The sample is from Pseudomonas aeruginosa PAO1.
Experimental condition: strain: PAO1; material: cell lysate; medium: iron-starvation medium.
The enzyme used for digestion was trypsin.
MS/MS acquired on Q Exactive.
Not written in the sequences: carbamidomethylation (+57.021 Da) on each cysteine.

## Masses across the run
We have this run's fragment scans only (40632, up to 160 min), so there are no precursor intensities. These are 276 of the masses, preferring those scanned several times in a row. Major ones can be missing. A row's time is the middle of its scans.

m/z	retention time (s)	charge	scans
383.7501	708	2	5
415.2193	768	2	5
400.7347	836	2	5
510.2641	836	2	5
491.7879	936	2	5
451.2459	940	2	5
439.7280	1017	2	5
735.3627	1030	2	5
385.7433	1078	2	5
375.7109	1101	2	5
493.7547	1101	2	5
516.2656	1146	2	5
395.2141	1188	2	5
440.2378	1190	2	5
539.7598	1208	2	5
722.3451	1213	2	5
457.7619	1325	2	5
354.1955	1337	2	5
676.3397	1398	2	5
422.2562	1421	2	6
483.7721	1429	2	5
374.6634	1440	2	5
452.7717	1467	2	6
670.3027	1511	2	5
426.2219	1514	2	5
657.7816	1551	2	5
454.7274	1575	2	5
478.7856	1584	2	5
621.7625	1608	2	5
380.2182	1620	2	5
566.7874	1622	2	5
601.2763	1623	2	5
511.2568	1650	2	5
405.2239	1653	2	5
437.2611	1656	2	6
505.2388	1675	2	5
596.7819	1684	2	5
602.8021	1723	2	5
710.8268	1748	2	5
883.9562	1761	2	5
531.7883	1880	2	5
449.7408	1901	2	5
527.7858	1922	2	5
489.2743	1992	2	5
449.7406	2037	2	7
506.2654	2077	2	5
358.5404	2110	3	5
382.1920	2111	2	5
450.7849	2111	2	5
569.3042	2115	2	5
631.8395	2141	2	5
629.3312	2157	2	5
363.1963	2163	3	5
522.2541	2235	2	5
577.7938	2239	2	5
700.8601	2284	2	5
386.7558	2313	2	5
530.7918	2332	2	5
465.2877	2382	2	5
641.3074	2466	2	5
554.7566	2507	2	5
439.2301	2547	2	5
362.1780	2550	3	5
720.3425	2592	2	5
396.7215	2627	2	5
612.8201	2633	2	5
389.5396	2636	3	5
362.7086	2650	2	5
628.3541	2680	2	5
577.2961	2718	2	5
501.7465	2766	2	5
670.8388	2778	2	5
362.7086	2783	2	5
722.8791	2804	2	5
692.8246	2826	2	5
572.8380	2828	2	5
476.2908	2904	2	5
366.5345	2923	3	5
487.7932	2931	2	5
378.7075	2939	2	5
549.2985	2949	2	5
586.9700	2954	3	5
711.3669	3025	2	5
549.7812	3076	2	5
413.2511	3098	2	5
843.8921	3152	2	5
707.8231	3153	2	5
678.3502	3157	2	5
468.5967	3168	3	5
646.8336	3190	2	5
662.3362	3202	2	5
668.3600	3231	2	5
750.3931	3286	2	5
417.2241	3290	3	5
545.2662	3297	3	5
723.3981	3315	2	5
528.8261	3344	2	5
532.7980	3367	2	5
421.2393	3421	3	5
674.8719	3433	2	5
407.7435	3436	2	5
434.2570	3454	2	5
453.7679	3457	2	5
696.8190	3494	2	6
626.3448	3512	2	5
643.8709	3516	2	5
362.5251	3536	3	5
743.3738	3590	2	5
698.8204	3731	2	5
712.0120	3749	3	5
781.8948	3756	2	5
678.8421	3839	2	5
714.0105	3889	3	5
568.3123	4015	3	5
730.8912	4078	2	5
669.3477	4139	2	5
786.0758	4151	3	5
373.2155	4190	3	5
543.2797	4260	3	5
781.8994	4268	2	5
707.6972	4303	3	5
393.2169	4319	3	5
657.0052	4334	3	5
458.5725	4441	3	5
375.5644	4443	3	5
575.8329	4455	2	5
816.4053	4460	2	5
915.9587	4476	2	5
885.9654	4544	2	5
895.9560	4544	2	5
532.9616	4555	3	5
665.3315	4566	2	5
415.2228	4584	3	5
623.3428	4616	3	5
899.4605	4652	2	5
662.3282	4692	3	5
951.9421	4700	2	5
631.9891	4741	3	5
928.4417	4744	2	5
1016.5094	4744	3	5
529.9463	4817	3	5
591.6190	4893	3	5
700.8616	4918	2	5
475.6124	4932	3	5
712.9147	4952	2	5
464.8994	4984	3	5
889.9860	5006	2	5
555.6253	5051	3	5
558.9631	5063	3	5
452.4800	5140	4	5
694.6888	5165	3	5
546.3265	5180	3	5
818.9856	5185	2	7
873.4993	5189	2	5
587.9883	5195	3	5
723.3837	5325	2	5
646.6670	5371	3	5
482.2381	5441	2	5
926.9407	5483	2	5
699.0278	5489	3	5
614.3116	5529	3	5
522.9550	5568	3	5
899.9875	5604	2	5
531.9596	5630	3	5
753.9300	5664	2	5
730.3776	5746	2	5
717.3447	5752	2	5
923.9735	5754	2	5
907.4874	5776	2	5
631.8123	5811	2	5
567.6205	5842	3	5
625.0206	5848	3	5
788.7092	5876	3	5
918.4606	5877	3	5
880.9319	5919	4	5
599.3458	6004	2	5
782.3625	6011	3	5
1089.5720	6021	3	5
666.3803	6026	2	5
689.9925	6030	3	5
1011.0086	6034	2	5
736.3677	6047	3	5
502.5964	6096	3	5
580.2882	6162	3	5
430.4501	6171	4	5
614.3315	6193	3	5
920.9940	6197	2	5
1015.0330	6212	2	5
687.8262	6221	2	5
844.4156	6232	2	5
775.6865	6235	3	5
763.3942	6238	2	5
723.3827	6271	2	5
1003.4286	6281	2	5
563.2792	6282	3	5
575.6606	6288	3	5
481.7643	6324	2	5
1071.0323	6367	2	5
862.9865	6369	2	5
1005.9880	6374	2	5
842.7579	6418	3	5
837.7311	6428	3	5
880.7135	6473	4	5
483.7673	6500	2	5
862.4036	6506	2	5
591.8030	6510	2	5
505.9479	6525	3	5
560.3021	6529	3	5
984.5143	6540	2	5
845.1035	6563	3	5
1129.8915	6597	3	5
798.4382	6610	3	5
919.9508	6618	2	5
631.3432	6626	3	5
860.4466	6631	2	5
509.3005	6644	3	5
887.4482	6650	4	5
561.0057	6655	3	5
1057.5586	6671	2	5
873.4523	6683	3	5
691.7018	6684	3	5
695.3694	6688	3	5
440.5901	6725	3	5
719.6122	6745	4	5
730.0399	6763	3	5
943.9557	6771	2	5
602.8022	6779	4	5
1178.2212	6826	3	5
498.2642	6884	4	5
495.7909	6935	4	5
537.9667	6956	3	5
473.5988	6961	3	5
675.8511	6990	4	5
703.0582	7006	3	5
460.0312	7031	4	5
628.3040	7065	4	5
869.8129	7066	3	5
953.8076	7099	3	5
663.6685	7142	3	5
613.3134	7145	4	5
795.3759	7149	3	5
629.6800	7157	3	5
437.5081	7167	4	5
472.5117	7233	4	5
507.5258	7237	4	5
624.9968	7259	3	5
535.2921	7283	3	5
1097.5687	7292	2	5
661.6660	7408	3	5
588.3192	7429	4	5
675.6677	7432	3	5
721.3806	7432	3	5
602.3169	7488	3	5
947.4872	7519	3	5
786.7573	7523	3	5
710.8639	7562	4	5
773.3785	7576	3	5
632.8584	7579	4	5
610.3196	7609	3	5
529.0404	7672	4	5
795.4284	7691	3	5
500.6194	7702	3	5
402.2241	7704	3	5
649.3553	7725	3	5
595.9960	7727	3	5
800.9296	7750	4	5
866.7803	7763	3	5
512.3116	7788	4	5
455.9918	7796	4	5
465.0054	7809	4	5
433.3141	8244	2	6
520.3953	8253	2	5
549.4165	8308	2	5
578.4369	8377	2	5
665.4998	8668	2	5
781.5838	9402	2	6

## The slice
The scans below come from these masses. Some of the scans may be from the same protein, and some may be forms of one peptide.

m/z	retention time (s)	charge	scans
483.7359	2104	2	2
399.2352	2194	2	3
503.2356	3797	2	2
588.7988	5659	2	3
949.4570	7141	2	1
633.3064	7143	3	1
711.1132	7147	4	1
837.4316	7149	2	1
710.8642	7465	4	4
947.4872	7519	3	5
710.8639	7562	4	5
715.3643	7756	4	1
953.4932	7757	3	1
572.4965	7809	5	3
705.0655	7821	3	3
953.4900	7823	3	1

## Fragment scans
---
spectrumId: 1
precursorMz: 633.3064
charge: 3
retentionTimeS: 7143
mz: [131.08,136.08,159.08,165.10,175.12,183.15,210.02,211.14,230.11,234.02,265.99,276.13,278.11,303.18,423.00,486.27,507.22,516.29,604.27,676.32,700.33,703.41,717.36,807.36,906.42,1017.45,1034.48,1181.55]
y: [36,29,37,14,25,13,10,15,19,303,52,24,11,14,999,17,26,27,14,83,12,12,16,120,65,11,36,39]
Match: SAAYNPLFQVMCNVQR
Estimated confidence: confident, 99%
Source protein: PvdL (pvdL, Q9I157)
Fragment assignments: a2 (131.08); immonium Y (136.08); b2 (159.08); y1 (175.12); b3 (230.11); y2 (303.18); internal PLFQ (486.27); b5 (507.22); y4 (516.29); b6 (604.27); y5 (676.32); b7-17 (700.33); b7 (717.36); y6 (807.36); y7 (906.42); y8-17 (1017.45); y8 (1034.48); y9 (1181.55)

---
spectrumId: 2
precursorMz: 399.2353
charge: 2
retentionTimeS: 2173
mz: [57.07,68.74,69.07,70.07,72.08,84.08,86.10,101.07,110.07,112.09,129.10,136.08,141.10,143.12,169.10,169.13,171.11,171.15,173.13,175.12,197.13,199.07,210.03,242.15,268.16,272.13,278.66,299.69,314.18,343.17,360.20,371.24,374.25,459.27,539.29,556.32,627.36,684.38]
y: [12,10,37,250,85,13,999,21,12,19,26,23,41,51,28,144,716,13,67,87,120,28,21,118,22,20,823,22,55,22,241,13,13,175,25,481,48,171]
Match: IGAPVANR
Estimated confidence: confident, 99%
Source protein: PvdL (pvdL, Q9I157)
Fragment assignments: immonium P (70.07); immonium V (72.08); immonium L/I (86.10); immonium R-17 (112.09); internal AP-28 (141.10); a2 (143.12); internal AP (169.10); internal PV-28 (169.13); b2 (171.11); y1 (175.12); internal PV (197.13); b3 (242.15); internal APV (268.16); y2-17 (272.13); y5(2+) (278.66); y6(2+) (314.18); y3-17 (343.17); y3 (360.20); y4 (459.27); y5-17 (539.29); y5 (556.32); y6 (627.36); y7 (684.38)

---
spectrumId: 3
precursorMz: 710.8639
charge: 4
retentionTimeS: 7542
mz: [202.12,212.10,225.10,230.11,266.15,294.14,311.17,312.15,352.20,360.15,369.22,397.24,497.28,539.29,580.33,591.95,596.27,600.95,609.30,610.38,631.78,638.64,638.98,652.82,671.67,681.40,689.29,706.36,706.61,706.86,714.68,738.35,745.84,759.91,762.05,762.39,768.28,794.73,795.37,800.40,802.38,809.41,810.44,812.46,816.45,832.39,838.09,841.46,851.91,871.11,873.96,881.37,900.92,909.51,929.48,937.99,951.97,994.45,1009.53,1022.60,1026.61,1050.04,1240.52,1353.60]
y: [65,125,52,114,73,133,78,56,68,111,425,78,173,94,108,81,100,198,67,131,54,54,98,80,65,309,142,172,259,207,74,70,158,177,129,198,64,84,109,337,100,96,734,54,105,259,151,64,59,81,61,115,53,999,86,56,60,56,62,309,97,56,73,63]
Match: QTVIDGQSHQDLPFDHLVEALQPPR
Estimated confidence: confident, 99%
Source protein: PvdL (pvdL, Q9I157)
Fragment assignments: a2 (202.12); b2-18 (212.10); internal SH (225.10); b2 (230.11); b3-18 (311.17); b3-17 (312.15); y3-17 (352.20); internal PFD (360.15); y3 (369.22); y4 (497.28); b5-18 (539.29); y10(2+) (580.33); b11-18(2+) (596.27); b12-18(2+) (652.82); y6 (681.40); precursor-18(4+) (706.36); precursor-17(4+) (706.61); precursor-17(4+) isotope (706.86); y13(2+) (759.91); y20(3+) (762.05); y20(3+) isotope (762.39); y21(3+) (800.40); y7 (810.44); y14(2+) (816.45); b15-18(2+) (832.39); y22(3+) (838.09); y23(3+) (871.11); y15(2+) (873.96); b16-18(2+) (900.92); y8 (909.51); y16-17(2+) (929.48); y16(2+) (937.99); y9 (1022.60); y18(2+) (1050.04)

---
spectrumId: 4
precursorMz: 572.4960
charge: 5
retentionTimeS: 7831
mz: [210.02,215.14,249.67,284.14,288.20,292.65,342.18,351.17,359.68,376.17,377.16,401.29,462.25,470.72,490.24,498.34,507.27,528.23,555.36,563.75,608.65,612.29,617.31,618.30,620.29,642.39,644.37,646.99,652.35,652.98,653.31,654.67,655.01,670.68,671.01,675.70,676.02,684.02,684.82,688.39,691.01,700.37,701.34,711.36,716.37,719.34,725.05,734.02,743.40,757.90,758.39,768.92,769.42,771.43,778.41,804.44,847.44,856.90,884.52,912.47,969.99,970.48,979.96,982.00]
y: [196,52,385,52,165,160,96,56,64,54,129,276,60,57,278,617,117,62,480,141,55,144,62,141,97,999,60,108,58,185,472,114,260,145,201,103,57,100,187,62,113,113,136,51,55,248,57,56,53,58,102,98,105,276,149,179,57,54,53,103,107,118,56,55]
Match: QQHLQTLADSEAHRPFDLESGPLLR
Estimated confidence: confident, 99%
Source protein: PvdL (pvdL, Q9I157)
Fragment assignments: internal TL (215.14); y4(2+) (249.67); y2 (288.20); b6-18(2+) (359.68); b3-18 (376.17); b3-17 (377.16); y3 (401.29); b4-17 (490.24); y4 (498.34); b4 (507.27); y5 (555.36); y16(3+) (608.65); b5-18 (617.31); b5-17 (618.30); y6 (642.39); y17(3+) (646.99); b12-17(2+) (653.31); y18(3+) (670.68); y18(3+) isotope (671.01); b6-17 (719.34); y13(2+) (768.92); y13(2+) isotope (769.42); y7 (771.43); y14(2+) (804.44); y8 (884.52); y16(2+) (912.47); y17(2+) (969.99)

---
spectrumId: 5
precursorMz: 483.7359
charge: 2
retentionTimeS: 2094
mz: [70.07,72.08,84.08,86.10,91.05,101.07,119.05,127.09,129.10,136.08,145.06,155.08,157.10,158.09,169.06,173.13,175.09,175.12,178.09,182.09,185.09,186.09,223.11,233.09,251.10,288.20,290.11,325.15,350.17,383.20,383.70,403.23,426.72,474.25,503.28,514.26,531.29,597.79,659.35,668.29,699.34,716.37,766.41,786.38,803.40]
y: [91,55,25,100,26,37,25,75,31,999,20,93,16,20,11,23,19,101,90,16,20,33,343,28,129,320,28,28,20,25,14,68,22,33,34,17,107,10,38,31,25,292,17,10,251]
Match: YSGQQDLR
Estimated confidence: confident, 99%
Source protein: PvdL (pvdL, Q9I157)
Fragment assignments: immonium L/I (86.10); immonium Q (101.07); immonium Y (136.08); internal SG (145.06); y1-17 (158.09); y1 (175.12); internal GQ (186.09); a2 (223.11); b2-18 (233.09); b2 (251.10); y2 (288.20); b3-18 (290.11); y6-17(2+) (350.17); y3 (403.23); y4-17 (514.26); y4 (531.29); y5 (659.35); y6-17 (699.34); y6 (716.37); y7-17 (786.38); y7 (803.40)

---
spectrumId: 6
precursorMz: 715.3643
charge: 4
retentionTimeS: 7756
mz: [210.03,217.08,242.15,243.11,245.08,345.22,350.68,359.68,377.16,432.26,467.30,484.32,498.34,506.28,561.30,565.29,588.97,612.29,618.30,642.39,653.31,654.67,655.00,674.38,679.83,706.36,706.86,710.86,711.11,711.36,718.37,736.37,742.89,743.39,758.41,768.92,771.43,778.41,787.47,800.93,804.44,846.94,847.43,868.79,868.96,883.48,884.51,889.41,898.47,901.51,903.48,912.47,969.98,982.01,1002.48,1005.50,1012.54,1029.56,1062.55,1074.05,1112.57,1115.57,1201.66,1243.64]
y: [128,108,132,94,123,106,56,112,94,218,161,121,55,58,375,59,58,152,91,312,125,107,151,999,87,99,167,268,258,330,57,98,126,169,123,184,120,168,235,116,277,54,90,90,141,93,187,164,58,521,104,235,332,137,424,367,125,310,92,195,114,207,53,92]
Same neutral mass as scan 4, at another charge. Recurring here: that scan's y4, y6, y7, y13(2+), y14(2+), y16(2+) and y17(2+).
Match: QQHLQTLADSEAHRPFDLESGPLLR
Estimated confidence: probable, 90%
Source protein: PvdL (pvdL, Q9I157)
Fragment assignments: b6-18(2+) (359.68); b3-17 (377.16); y4 (498.34); y10-17(2+) (565.29); b5-17 (618.30); y6 (642.39); b12-17(2+) (653.31); precursor-18(4+) (710.86); precursor-17(4+) (711.11); precursor-17(4+) isotope (711.36); b6-18 (718.37); b6 (736.37); y13(2+) (768.92); y7 (771.43); y14(2+) (804.44); y15(2+) (868.96); b8-17 (903.48); y16(2+) (912.47); y17(2+) (969.98); y18(2+) (1005.50); y20(2+) (1112.57)

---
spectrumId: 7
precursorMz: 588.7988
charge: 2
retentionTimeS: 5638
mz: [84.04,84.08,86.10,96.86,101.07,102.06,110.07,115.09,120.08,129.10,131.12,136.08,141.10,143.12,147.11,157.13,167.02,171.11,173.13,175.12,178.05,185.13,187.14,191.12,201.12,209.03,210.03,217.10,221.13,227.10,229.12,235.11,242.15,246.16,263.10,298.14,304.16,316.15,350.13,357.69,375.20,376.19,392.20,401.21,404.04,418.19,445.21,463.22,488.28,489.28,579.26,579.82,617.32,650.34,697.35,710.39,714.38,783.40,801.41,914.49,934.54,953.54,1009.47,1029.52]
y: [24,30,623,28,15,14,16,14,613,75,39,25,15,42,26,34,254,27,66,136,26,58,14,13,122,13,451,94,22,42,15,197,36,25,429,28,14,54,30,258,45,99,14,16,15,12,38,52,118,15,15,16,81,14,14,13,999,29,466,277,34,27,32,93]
Match: FDLSPELAER
Estimated confidence: confident, 99%
Source protein: PvdL (pvdL, Q9I157)
Fragment assignments: immonium E-18 (84.04); immonium L/I (86.10); immonium E (102.06); immonium F (120.08); internal LA-28 (157.13); internal LS-28 (173.13); y1 (175.12); internal LA (185.13); internal LS (201.12); internal PE (227.10); internal DL (229.12); a2 (235.11); b2 (263.10); internal DLS-18 (298.14); y2 (304.16); internal DLS (316.15); y6(2+) (357.69); y3 (375.20); b3 (376.19); y7-18(2+) (392.20); y7(2+) (401.21); b4-18 (445.21); b4 (463.22); y4 (488.28); y5 (617.32); y6-17 (697.35); y6 (714.38); y7-18 (783.40); y7 (801.41); y8 (914.49); y9 (1029.52)

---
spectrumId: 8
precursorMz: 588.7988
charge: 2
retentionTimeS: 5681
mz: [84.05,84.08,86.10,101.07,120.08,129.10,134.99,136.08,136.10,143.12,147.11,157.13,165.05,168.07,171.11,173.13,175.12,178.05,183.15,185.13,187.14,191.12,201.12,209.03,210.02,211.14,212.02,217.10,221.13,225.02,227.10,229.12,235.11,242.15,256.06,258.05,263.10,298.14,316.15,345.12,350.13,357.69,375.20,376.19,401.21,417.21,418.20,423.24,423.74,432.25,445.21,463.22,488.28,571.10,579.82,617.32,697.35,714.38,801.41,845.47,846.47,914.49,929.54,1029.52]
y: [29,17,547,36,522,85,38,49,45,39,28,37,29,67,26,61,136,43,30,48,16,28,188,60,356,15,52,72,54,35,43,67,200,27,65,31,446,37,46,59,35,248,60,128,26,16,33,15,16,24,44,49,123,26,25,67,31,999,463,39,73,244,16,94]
The same precursor as scan 7. Shared peaks include that scan's y4, y5, y6, y6(2+), y7, y7(2+), y8 and y9.
Match: FDLSPELAER
Estimated confidence: confident, 99%
Source protein: PvdL (pvdL, Q9I157)
Fragment assignments: immonium E-18 (84.05); immonium L/I (86.10); immonium F (120.08); internal LA-28 (157.13); internal LS-28 (173.13); y1 (175.12); internal LA (185.13); internal LS (201.12); internal PE (227.10); internal DL (229.12); a2 (235.11); b2 (263.10); internal DLS-18 (298.14); internal DLS (316.15); y6(2+) (357.69); y3 (375.20); b3 (376.19); y7(2+) (401.21); b4-18 (445.21); b4 (463.22); y4 (488.28); y5 (617.32); y6-17 (697.35); y6 (714.38); y7 (801.41); y8 (914.49); y9 (1029.52)

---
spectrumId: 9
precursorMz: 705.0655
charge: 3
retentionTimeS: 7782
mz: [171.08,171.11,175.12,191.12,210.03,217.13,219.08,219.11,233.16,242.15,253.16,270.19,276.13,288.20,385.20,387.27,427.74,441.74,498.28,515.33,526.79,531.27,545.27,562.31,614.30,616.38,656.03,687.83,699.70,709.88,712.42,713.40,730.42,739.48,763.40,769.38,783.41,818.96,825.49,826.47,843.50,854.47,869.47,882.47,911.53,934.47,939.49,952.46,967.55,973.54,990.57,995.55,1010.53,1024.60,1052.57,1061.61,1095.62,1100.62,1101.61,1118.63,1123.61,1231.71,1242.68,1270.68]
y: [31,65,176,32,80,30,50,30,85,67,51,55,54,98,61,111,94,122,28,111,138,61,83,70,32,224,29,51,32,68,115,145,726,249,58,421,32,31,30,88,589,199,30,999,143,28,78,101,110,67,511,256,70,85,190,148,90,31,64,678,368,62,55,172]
Match: IRPESEGLIGAFLNTQVLR
Estimated confidence: confident, 99%
Source protein: PvdL (pvdL, Q9I157)
Fragment assignments: internal GL (171.11); y1 (175.12); internal AF-28 (191.12); internal AF (219.11); internal IGA (242.15); b2-17 (253.16); b2 (270.19); internal GAF (276.13); y2 (288.20); b7(2+) (385.20); y3 (387.27); b8(2+) (441.74); b9(2+) (498.28); y4 (515.33); b10(2+) (526.79); b11(2+) (562.31); y5 (616.38); y6-18 (712.42); y6-17 (713.40); y6 (730.42); b7 (769.38); y7-18 (825.49); y7-17 (826.47); y7 (843.50); a8 (854.47); b8 (882.47); a9 (967.55); y8-17 (973.54); y8 (990.57); b9 (995.55); b10 (1052.57); y9 (1061.61); a11 (1095.62); y10-18 (1100.62); y10-17 (1101.61); y10 (1118.63); b11 (1123.61); y11 (1231.71); a12 (1242.68); b12 (1270.68)

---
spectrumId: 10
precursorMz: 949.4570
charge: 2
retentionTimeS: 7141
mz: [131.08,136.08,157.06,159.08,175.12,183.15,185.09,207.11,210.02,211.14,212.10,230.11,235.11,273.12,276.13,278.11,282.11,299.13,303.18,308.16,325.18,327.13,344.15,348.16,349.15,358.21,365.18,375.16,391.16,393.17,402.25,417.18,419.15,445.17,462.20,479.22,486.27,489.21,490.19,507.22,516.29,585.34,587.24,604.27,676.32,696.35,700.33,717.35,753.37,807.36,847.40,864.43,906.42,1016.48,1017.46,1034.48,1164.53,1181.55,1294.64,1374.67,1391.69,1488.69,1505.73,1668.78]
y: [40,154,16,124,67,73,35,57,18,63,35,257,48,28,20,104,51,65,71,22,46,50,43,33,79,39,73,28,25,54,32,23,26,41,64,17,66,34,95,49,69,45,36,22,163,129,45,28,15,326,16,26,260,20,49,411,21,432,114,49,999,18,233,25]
The same neutral mass as scan 1, in a different charge state and at about the same time. The peaks in common include that scan's y1, y2, y4, y5, y6, y7, y8 and y9.
Match: SAAYNPLFQVMCNVQR
Estimated confidence: confident, 99%
Source protein: PvdL (pvdL, Q9I157)
Fragment assignments: a2 (131.08); immonium Y (136.08); b2 (159.08); y1 (175.12); internal PL-28 (183.15); internal AY-28 (207.11); internal PL (211.14); b3-18 (212.10); b3 (230.11); internal AY (235.11); internal FQ (276.13); internal YN (278.11); y2 (303.18); internal NPL (325.18); internal AYN (349.15); internal PLF (358.21); a4 (365.18); b4-18 (375.16); b4 (393.17); y3 (402.25); a5 (479.22); internal PLFQ (486.27); b5-18 (489.21); b5-17 (490.19); b5 (507.22); y4 (516.29); internal PLFQV (585.34); b6-17 (587.24); b6 (604.27); y5 (676.32); y11(2+) (696.35); b7-17 (700.33); b7 (717.35); y12(2+) (753.37); y6 (807.36); b8-17 (847.40); b8 (864.43); y7 (906.42); y8-17 (1017.46); y8 (1034.48); y9-17 (1164.53); y9 (1181.55); y10 (1294.64); y11-17 (1374.67); y11 (1391.69); y12-17 (1488.69); y12 (1505.73); y13 (1668.78)

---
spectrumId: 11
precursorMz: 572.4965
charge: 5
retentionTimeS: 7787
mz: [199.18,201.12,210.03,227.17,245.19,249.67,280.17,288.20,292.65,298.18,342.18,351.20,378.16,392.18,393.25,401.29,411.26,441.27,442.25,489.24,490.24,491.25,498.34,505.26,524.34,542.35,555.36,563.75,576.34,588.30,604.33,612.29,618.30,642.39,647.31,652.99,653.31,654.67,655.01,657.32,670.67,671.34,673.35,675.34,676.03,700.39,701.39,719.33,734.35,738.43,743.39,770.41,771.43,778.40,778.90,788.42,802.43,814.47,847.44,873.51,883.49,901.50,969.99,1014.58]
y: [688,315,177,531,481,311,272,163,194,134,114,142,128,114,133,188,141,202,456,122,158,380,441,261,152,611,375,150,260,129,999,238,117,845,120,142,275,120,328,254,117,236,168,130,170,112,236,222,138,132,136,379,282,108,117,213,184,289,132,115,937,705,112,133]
The same precursor as scan 4. Recurring here: scan 4's y3, y4, y4(2+), y5, y6, y7, y17(2+) and y18(3+).
Match: QQHLQTLADSEAHRPFDLESGPLLR
Estimated confidence: probable, 90%
Source protein: PvdL (pvdL, Q9I157)
Fragment assignments: y4(2+) (249.67); y2 (288.20); y3 (401.29); b4-17 (490.24); y4 (498.34); y5 (555.36); b5-17 (618.30); y6 (642.39); y18(3+) (670.67); y12(2+) (700.39); y7 (771.43); y17(2+) (969.99)
Probable co-eluting peptide: LIVDYPLSIL/2 at m/z 573.35, with b2 (227.17); y2 (245.19); b4 (441.27); y5 (542.35); b5 (604.33); b6 (701.39); b7 (814.47); b8 (901.50); b9 (1014.58)

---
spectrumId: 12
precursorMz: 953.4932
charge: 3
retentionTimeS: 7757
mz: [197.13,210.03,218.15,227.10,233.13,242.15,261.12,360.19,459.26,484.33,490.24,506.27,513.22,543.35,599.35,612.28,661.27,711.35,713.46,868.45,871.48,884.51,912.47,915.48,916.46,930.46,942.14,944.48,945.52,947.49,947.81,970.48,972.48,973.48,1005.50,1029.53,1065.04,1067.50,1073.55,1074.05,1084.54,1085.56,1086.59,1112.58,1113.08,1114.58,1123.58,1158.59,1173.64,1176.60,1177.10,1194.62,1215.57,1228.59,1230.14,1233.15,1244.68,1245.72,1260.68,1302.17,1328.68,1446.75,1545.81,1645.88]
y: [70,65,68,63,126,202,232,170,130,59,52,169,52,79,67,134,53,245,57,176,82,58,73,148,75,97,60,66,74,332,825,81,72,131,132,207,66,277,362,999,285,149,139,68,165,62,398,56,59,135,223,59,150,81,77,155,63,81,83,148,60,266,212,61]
The same neutral mass as scan 6, at another charge and at about the same time. The peaks in common include scan 6's y16(2+), y18(2+) and y20(2+).
Match: QQHLQTLADSEAHRPFDLESGPLLR
Estimated confidence: probable, 90%
Source protein: PvdL (pvdL, Q9I157)
Fragment assignments: b4-17 (490.24); y8 (884.51); y16(2+) (912.47); b16(2+) (930.46); precursor-18(3+) (947.49); precursor-17(3+) (947.81); y18(2+) (1005.50); y20(2+) (1112.58); y20(2+) isotope (1113.08); y21(2+) (1176.60); y21(2+) isotope (1177.10); y22(2+) (1233.15)

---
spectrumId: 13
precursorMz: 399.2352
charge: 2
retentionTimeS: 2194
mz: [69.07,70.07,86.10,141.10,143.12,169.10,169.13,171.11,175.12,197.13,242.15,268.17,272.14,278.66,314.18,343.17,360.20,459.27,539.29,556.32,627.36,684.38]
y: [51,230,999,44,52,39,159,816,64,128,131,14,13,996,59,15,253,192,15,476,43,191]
Same precursor as scan 2 and at about the same time. Shared peaks include scan 2's y1, y3, y4, y5, y5(2+), y6, y6(2+) and y7.
Match: IGAPVANR
Estimated confidence: confident, 99%
Source protein: PvdL (pvdL, Q9I157)
Fragment assignments: immonium P (70.07); immonium L/I (86.10); internal AP-28 (141.10); a2 (143.12); internal AP (169.10); internal PV-28 (169.13); b2 (171.11); y1 (175.12); internal PV (197.13); b3 (242.15); internal APV (268.17); y2-17 (272.14); y5(2+) (278.66); y6(2+) (314.18); y3-17 (343.17); y3 (360.20); y4 (459.27); y5-17 (539.29); y5 (556.32); y6 (627.36); y7 (684.38)

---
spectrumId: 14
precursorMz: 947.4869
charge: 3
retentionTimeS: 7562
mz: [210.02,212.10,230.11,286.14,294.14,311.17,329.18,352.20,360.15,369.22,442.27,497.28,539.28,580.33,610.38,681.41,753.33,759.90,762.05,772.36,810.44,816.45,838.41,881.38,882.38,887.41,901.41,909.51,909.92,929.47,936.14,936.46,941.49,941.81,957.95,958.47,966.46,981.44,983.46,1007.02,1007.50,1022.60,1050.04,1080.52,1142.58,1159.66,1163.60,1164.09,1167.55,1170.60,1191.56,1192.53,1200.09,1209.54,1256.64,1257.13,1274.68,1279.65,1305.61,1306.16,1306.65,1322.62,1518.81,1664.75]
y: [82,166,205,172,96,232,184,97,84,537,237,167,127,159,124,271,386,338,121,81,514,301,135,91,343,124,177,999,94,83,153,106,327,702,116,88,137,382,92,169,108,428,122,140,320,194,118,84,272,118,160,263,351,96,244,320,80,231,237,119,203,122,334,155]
The same neutral mass as scan 3, at another charge and at about the same time. The peaks in common include that scan's y6, y7, y8, y9, y10(2+), y13(2+), y14(2+) and y18(2+).
Match: QTVIDGQSHQDLPFDHLVEALQPPR
Estimated confidence: confident, 99%
Source protein: PvdL (pvdL, Q9I157)
Fragment assignments: b2-18 (212.10); b2 (230.11); internal IDG (286.14); b3-18 (311.17); b3 (329.18); y3-17 (352.20); internal PFD (360.15); y3 (369.22); y4 (497.28); b5-18 (539.28); y10(2+) (580.33); y6 (681.41); y13(2+) (759.90); y7 (810.44); y14(2+) (816.45); b16-17(2+) (901.41); y8 (909.51); b16(2+) (909.92); y16-17(2+) (929.47); precursor-18(3+) (941.49); precursor-17(3+) (941.81); b17-17(2+) (957.95); b9 (966.46); y9 (1022.60); y18(2+) (1050.04); b19(2+) (1080.52); y20(2+) (1142.58); y10 (1159.66); b11-17 (1192.53); y21(2+) (1200.09); b11 (1209.54); y22(2+) (1256.64); y11 (1274.68); b12-17 (1305.61); y23(2+) (1306.16); b12 (1322.62); y13 (1518.81); b15-17 (1664.75)

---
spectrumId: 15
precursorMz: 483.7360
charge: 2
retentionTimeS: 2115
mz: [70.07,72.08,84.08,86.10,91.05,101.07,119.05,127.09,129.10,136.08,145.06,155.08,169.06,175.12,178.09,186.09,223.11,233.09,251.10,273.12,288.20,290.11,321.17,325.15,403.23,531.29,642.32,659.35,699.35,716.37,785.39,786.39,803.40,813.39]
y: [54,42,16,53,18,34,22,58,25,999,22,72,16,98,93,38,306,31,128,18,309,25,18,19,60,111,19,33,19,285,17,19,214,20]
Same precursor as scan 5 and at about the same time. Recurring here: that scan's b2, y1, y2, y3, y4, y5, y6 and y7.
Match: YSGQQDLR
Estimated confidence: confident, 99%
Source protein: PvdL (pvdL, Q9I157)
Fragment assignments: immonium L/I (86.10); immonium Q (101.07); immonium Y (136.08); internal SG (145.06); y1 (175.12); internal GQ (186.09); a2 (223.11); b2-18 (233.09); b2 (251.10); internal SGQ (273.12); y2 (288.20); b3-18 (290.11); y5-18(2+) (321.17); y3 (403.23); y4 (531.29); y5-17 (642.32); y5 (659.35); y6-17 (699.35); y6 (716.37); y7-18 (785.39); y7 (803.40)

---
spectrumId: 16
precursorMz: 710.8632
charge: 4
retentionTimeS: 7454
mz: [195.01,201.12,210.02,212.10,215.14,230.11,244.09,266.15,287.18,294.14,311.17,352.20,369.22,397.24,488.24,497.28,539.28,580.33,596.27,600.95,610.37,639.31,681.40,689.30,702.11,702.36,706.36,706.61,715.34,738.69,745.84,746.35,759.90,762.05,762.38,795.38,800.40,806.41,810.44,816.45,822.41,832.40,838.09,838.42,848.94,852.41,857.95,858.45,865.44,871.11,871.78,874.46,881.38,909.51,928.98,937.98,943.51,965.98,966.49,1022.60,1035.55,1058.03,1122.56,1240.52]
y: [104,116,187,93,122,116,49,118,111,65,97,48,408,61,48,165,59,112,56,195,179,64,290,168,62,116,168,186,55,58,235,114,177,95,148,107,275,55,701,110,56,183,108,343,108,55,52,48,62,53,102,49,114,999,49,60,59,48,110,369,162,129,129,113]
The same precursor as scan 3. The peaks in common include that scan's y10(2+), y13(2+), y14(2+), y16(2+), y20(3+), y21(3+), y22(3+) and y23(3+).
Match: QTVIDGQSHQDLPFDHLVEALQPPR
Estimated confidence: confident, 99%
Source protein: PvdL (pvdL, Q9I157)
Fragment assignments: internal TV (201.12); b2-18 (212.10); b2 (230.11); internal QD (244.09); b3-18 (311.17); y3-17 (352.20); y3 (369.22); y4 (497.28); b5-18 (539.28); y10(2+) (580.33); b11-18(2+) (596.27); y5 (610.37); y6 (681.40); precursor-18(4+) (706.36); precursor-17(4+) (706.61); y13(2+) (759.90); y20(3+) (762.05); y20(3+) isotope (762.38); y21(3+) (800.40); y7 (810.44); y14(2+) (816.45); b15-18(2+) (832.40); y22(3+) (838.09); y15-17(2+) (865.44); y23(3+) (871.11); y8 (909.51); y16-18(2+) (928.98); y16(2+) (937.98); y9 (1022.60)

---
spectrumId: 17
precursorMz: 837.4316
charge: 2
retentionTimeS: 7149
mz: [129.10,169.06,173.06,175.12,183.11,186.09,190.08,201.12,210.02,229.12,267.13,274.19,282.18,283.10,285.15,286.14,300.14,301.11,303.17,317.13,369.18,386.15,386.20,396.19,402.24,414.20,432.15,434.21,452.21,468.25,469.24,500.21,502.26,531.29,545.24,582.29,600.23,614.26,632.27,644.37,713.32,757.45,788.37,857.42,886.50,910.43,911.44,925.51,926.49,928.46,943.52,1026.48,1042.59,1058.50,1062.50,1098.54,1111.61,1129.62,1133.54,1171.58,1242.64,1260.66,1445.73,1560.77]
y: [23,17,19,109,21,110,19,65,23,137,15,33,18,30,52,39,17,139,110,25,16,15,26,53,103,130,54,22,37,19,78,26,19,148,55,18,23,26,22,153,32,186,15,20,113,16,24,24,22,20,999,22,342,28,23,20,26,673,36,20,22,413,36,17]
Match: LDGQMSVGELLEQVR
Estimated confidence: confident, 99%
Source protein: PvdL (pvdL, Q9I157)
Fragment assignments: internal DG (173.06); y1 (175.12); internal GQ (186.09); a2 (201.12); b2 (229.12); y2 (274.19); b3 (286.14); internal DGQ (301.11); internal GQM (317.13); a4 (386.20); b4-18 (396.19); y3 (402.24); b4 (414.20); internal DGQM (432.15); y4 (531.29); b5 (545.24); b6-18 (614.26); b6 (632.27); y5 (644.37); b7-18 (713.32); y6 (757.45); y7 (886.50); y8-18 (925.51); y8-17 (926.49); y8 (943.52); y9 (1042.59); y10-18 (1111.61); y10 (1129.62); y11-18 (1242.64); y11 (1260.66); y13 (1445.73); y14 (1560.77)

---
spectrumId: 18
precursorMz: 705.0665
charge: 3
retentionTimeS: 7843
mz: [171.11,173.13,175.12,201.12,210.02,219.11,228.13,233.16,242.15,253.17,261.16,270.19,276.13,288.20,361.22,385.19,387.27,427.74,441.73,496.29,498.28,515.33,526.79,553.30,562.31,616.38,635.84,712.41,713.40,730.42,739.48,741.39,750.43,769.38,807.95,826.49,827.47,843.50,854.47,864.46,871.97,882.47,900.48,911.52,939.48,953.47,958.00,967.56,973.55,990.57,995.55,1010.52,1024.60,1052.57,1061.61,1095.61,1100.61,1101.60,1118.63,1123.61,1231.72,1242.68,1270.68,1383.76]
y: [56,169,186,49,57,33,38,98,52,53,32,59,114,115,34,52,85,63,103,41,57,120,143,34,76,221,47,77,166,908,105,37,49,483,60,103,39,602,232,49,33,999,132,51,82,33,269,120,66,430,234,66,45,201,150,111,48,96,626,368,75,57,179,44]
The same precursor as scan 9. Recurring here: scan 9's y4, y5, y6, y7, y8, y9, y10 and y11.
Match: IRPESEGLIGAFLNTQVLR
Estimated confidence: confident, 99%
Source protein: PvdL (pvdL, Q9I157)
Fragment assignments: internal GL (171.11); y1 (175.12); internal AF (219.11); internal LN (228.13); internal FL-28 (233.16); internal IGA (242.15); b2-17 (253.17); internal FL (261.16); b2 (270.19); internal GAF (276.13); y2 (288.20); b7(2+) (385.19); y3 (387.27); b8(2+) (441.73); b4 (496.29); b9(2+) (498.28); y4 (515.33); b10(2+) (526.79); b11-18(2+) (553.30); b11(2+) (562.31); y5 (616.38); b12(2+) (635.84); y6-18 (712.41); y6-17 (713.40); y6 (730.42); b7 (769.38); y7 (843.50); a8 (854.47); b8-18 (864.46); b8 (882.47); a9 (967.56); y8-17 (973.55); y8 (990.57); b9 (995.55); b10 (1052.57); y9 (1061.61); a11 (1095.61); y10-18 (1100.61); y10-17 (1101.60); y10 (1118.63); b11 (1123.61); y11 (1231.72); a12 (1242.68); b12 (1270.68); b13 (1383.76)

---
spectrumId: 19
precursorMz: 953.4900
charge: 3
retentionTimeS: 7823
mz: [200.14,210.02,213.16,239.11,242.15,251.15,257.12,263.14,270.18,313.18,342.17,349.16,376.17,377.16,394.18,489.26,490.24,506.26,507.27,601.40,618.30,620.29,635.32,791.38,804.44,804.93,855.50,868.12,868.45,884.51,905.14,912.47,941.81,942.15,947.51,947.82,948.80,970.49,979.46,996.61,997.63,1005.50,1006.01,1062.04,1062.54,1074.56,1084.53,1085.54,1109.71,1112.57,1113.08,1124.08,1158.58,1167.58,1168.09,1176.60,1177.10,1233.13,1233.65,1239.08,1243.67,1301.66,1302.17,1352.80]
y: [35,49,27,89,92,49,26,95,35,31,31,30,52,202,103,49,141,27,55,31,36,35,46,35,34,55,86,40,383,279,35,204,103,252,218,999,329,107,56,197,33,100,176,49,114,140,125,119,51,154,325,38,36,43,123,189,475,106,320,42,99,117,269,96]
The same neutral mass as scan 4, in a different charge state and at about the same time. Recurring here: scan 4's b4, y8, y14(2+) and y16(2+).
Match: QQHLQTLADSEAHRPFDLESGPLLR
Estimated confidence: probable, 90%
Source protein: PvdL (pvdL, Q9I157)
Fragment assignments: b2-18 (239.11); internal LQ (242.15); internal HL (251.15); b2 (257.12); y6-17(2+) (313.18); b3-18 (376.17); b3-17 (377.16); b3 (394.18); b4-18 (489.26); b4-17 (490.24); b4 (507.27); b5-17 (618.30); b5 (635.32); y14(2+) (804.44); y14(2+) isotope (804.93); y23(3+) (868.12); y8 (884.51); y16(2+) (912.47); precursor-17(3+) (947.82); b17-17(2+) (979.46); y18(2+) (1005.50); y19(2+) (1062.04); y19(2+) isotope (1062.54); y20(2+) (1112.57); y20(2+) isotope (1113.08); y21-18(2+) (1167.58); y21-17(2+) (1168.09); y21(2+) (1176.60); y21(2+) isotope (1177.10); y22(2+) (1233.13); y11 (1243.67); y23(2+) (1301.66); y23(2+) isotope (1302.17)

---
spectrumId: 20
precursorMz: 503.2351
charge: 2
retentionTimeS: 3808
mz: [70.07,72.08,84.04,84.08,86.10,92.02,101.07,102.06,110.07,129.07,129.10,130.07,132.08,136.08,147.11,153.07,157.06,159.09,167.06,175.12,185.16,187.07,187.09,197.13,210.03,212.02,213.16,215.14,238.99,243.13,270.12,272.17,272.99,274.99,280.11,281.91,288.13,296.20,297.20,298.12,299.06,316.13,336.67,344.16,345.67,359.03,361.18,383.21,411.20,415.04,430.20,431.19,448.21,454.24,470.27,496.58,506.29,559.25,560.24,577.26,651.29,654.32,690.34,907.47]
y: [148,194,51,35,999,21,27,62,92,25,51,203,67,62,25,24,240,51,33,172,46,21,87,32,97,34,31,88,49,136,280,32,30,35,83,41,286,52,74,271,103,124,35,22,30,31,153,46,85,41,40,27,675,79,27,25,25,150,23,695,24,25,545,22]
Match: EWLESGER
Estimated confidence: confident, 99%
Source protein: PvdL (pvdL, Q9I157)
Fragment assignments: immonium E-18 (84.04); immonium L/I (86.10); a1 (102.06); immonium W (159.09); y1 (175.12); internal GE (187.07); internal LE-28 (215.14); internal LE (243.13); a2 (288.13); b2-18 (298.12); b2 (316.13); y6-18(2+) (336.67); y3-17 (344.16); y6(2+) (345.67); y3 (361.18); b3-18 (411.20); y4-17 (431.19); y4 (448.21); y5-18 (559.25); y5 (577.26); y6 (690.34)

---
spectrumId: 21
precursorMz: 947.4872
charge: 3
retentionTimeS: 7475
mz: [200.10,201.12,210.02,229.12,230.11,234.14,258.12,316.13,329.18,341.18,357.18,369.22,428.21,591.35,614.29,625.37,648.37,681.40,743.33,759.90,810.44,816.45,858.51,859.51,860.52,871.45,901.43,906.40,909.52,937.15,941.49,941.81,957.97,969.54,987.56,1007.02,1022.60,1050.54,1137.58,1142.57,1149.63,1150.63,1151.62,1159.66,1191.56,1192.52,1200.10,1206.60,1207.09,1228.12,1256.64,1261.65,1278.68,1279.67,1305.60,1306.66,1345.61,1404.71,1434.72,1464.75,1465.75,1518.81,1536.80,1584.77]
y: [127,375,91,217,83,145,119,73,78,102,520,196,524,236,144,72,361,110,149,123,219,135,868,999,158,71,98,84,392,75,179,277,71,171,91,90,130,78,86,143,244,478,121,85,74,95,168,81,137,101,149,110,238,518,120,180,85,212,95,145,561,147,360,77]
The same precursor as scan 14. The peaks in common include scan 14's y9, y10, y13, y13(2+), y14(2+), y20(2+), y21(2+) and y22(2+).
Match: QTVIDGQSHQDLPFDHLVEALQPPR
Estimated confidence: confident, 99%
Source protein: PvdL (pvdL, Q9I157)
Fragment assignments: b2 (230.11); b3 (329.18); internal QDL (357.18); y3 (369.22); y6 (681.40); y13(2+) (759.90); y7 (810.44); y14(2+) (816.45); y8 (909.52); precursor-18(3+) (941.49); precursor-17(3+) (941.81); y9 (1022.60); y20(2+) (1142.57); y10 (1159.66); y21-17(2+) (1191.56); b11-17 (1192.52); y21(2+) (1200.10); y22(2+) (1256.64); b12-17 (1305.60); y12-17 (1404.71); y13 (1518.81)

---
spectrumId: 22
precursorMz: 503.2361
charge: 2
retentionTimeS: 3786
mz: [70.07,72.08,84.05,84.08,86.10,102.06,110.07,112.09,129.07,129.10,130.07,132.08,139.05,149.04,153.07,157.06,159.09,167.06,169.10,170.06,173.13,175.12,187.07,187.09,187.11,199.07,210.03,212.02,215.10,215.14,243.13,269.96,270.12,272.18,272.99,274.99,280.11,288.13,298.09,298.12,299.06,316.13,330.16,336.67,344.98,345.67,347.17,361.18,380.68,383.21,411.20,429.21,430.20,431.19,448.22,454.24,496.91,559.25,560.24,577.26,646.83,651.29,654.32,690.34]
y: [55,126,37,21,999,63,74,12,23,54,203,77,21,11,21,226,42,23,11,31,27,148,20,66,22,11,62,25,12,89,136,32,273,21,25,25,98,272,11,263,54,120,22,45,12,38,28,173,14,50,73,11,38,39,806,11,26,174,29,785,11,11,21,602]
The same precursor as scan 20 and at about the same time. The peaks in common include that scan's b2, y1, y3, y4, y5, y6 and y6(2+).
Match: EWLESGER
Estimated confidence: confident, 99%
Source protein: PvdL (pvdL, Q9I157)
Fragment assignments: immonium E-18 (84.05); immonium L/I (86.10); a1 (102.06); immonium R-17 (112.09); immonium W (159.09); y1 (175.12); internal GE (187.07); internal LE-28 (215.14); internal LE (243.13); a2 (288.13); b2-18 (298.12); b2 (316.13); internal LES (330.16); y6-18(2+) (336.67); y6(2+) (345.67); y3 (361.18); b3-18 (411.20); b3 (429.21); y4-18 (430.20); y4-17 (431.19); y4 (448.22); y5-18 (559.25); y5 (577.26); y6 (690.34)

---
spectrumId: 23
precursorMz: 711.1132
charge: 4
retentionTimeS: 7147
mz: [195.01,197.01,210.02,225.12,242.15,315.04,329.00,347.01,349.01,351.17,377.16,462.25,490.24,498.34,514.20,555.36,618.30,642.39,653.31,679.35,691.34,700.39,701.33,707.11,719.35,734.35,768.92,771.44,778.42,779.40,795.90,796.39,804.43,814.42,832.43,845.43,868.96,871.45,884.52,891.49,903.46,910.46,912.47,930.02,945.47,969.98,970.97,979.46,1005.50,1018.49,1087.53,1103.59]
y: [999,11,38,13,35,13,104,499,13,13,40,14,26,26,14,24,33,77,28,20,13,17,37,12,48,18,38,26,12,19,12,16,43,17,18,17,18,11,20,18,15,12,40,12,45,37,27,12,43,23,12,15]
Relative to scan 6, this peptide measures about 17.00 Da lighter. Recurring here: scan 6's y6, y7, y13(2+), y14(2+), y15(2+), y16(2+), y17(2+) and y18(2+).
Match: [Gln->pyro-Glu]-QQHLQTLADSEAHRPFDLESGPLLR
Estimated confidence: confident, 99%
Source protein: PvdL (pvdL, Q9I157)
Fragment assignments: b6-18(2+) (351.17); b3 (377.16); a4 (462.25); b4 (490.24); y4 (498.34); y5 (555.36); b5 (618.30); y6 (642.39); b12(2+) (653.31); y12(2+) (700.39); b6-18 (701.33); b6 (719.35); y13(2+) (768.92); y7 (771.44); y14(2+) (804.43); b7-18 (814.42); b7 (832.43); y15(2+) (868.96); y8 (884.52); b8 (903.46); y16(2+) (912.47); y17(2+) (969.98); b17(2+) (979.46); y18(2+) (1005.50); b9 (1018.49); b10-18 (1087.53)

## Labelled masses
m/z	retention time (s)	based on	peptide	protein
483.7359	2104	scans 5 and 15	YSGQQDLR	pvdL
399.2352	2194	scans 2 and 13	IGAPVANR	pvdL
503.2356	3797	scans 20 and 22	EWLESGER	pvdL
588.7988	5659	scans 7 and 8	FDLSPELAER	pvdL
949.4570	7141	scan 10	SAAYNPLFQVMCNVQR	pvdL
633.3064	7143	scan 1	SAAYNPLFQVMCNVQR	pvdL
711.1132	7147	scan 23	[Gln->pyro-Glu]-QQHLQTLADSEAHRPFDLESGPLLR	pvdL
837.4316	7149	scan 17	LDGQMSVGELLEQVR	pvdL
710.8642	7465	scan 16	QTVIDGQSHQDLPFDHLVEALQPPR	pvdL
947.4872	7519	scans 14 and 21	QTVIDGQSHQDLPFDHLVEALQPPR	pvdL
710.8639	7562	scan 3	QTVIDGQSHQDLPFDHLVEALQPPR	pvdL
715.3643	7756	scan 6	QQHLQTLADSEAHRPFDLESGPLLR	pvdL
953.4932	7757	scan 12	QQHLQTLADSEAHRPFDLESGPLLR	pvdL
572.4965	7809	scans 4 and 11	QQHLQTLADSEAHRPFDLESGPLLR	pvdL
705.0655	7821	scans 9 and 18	IRPESEGLIGAFLNTQVLR	pvdL
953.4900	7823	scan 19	QQHLQTLADSEAHRPFDLESGPLLR	pvdL

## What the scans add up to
- Scans 1, 2, 3, 4, 5, 6, 7, 8, 9, 10, 11, 12, 13, 14, 15, 16, 17, 18, 19, 20, 21, 22 and 23: 9 peptides of PvdL (pvdL, Q9I157). These scans cover residues 1819-1843, 1908-1915, 1954-1963, 1990-2024 and 2027-2082 of its 4342 residues.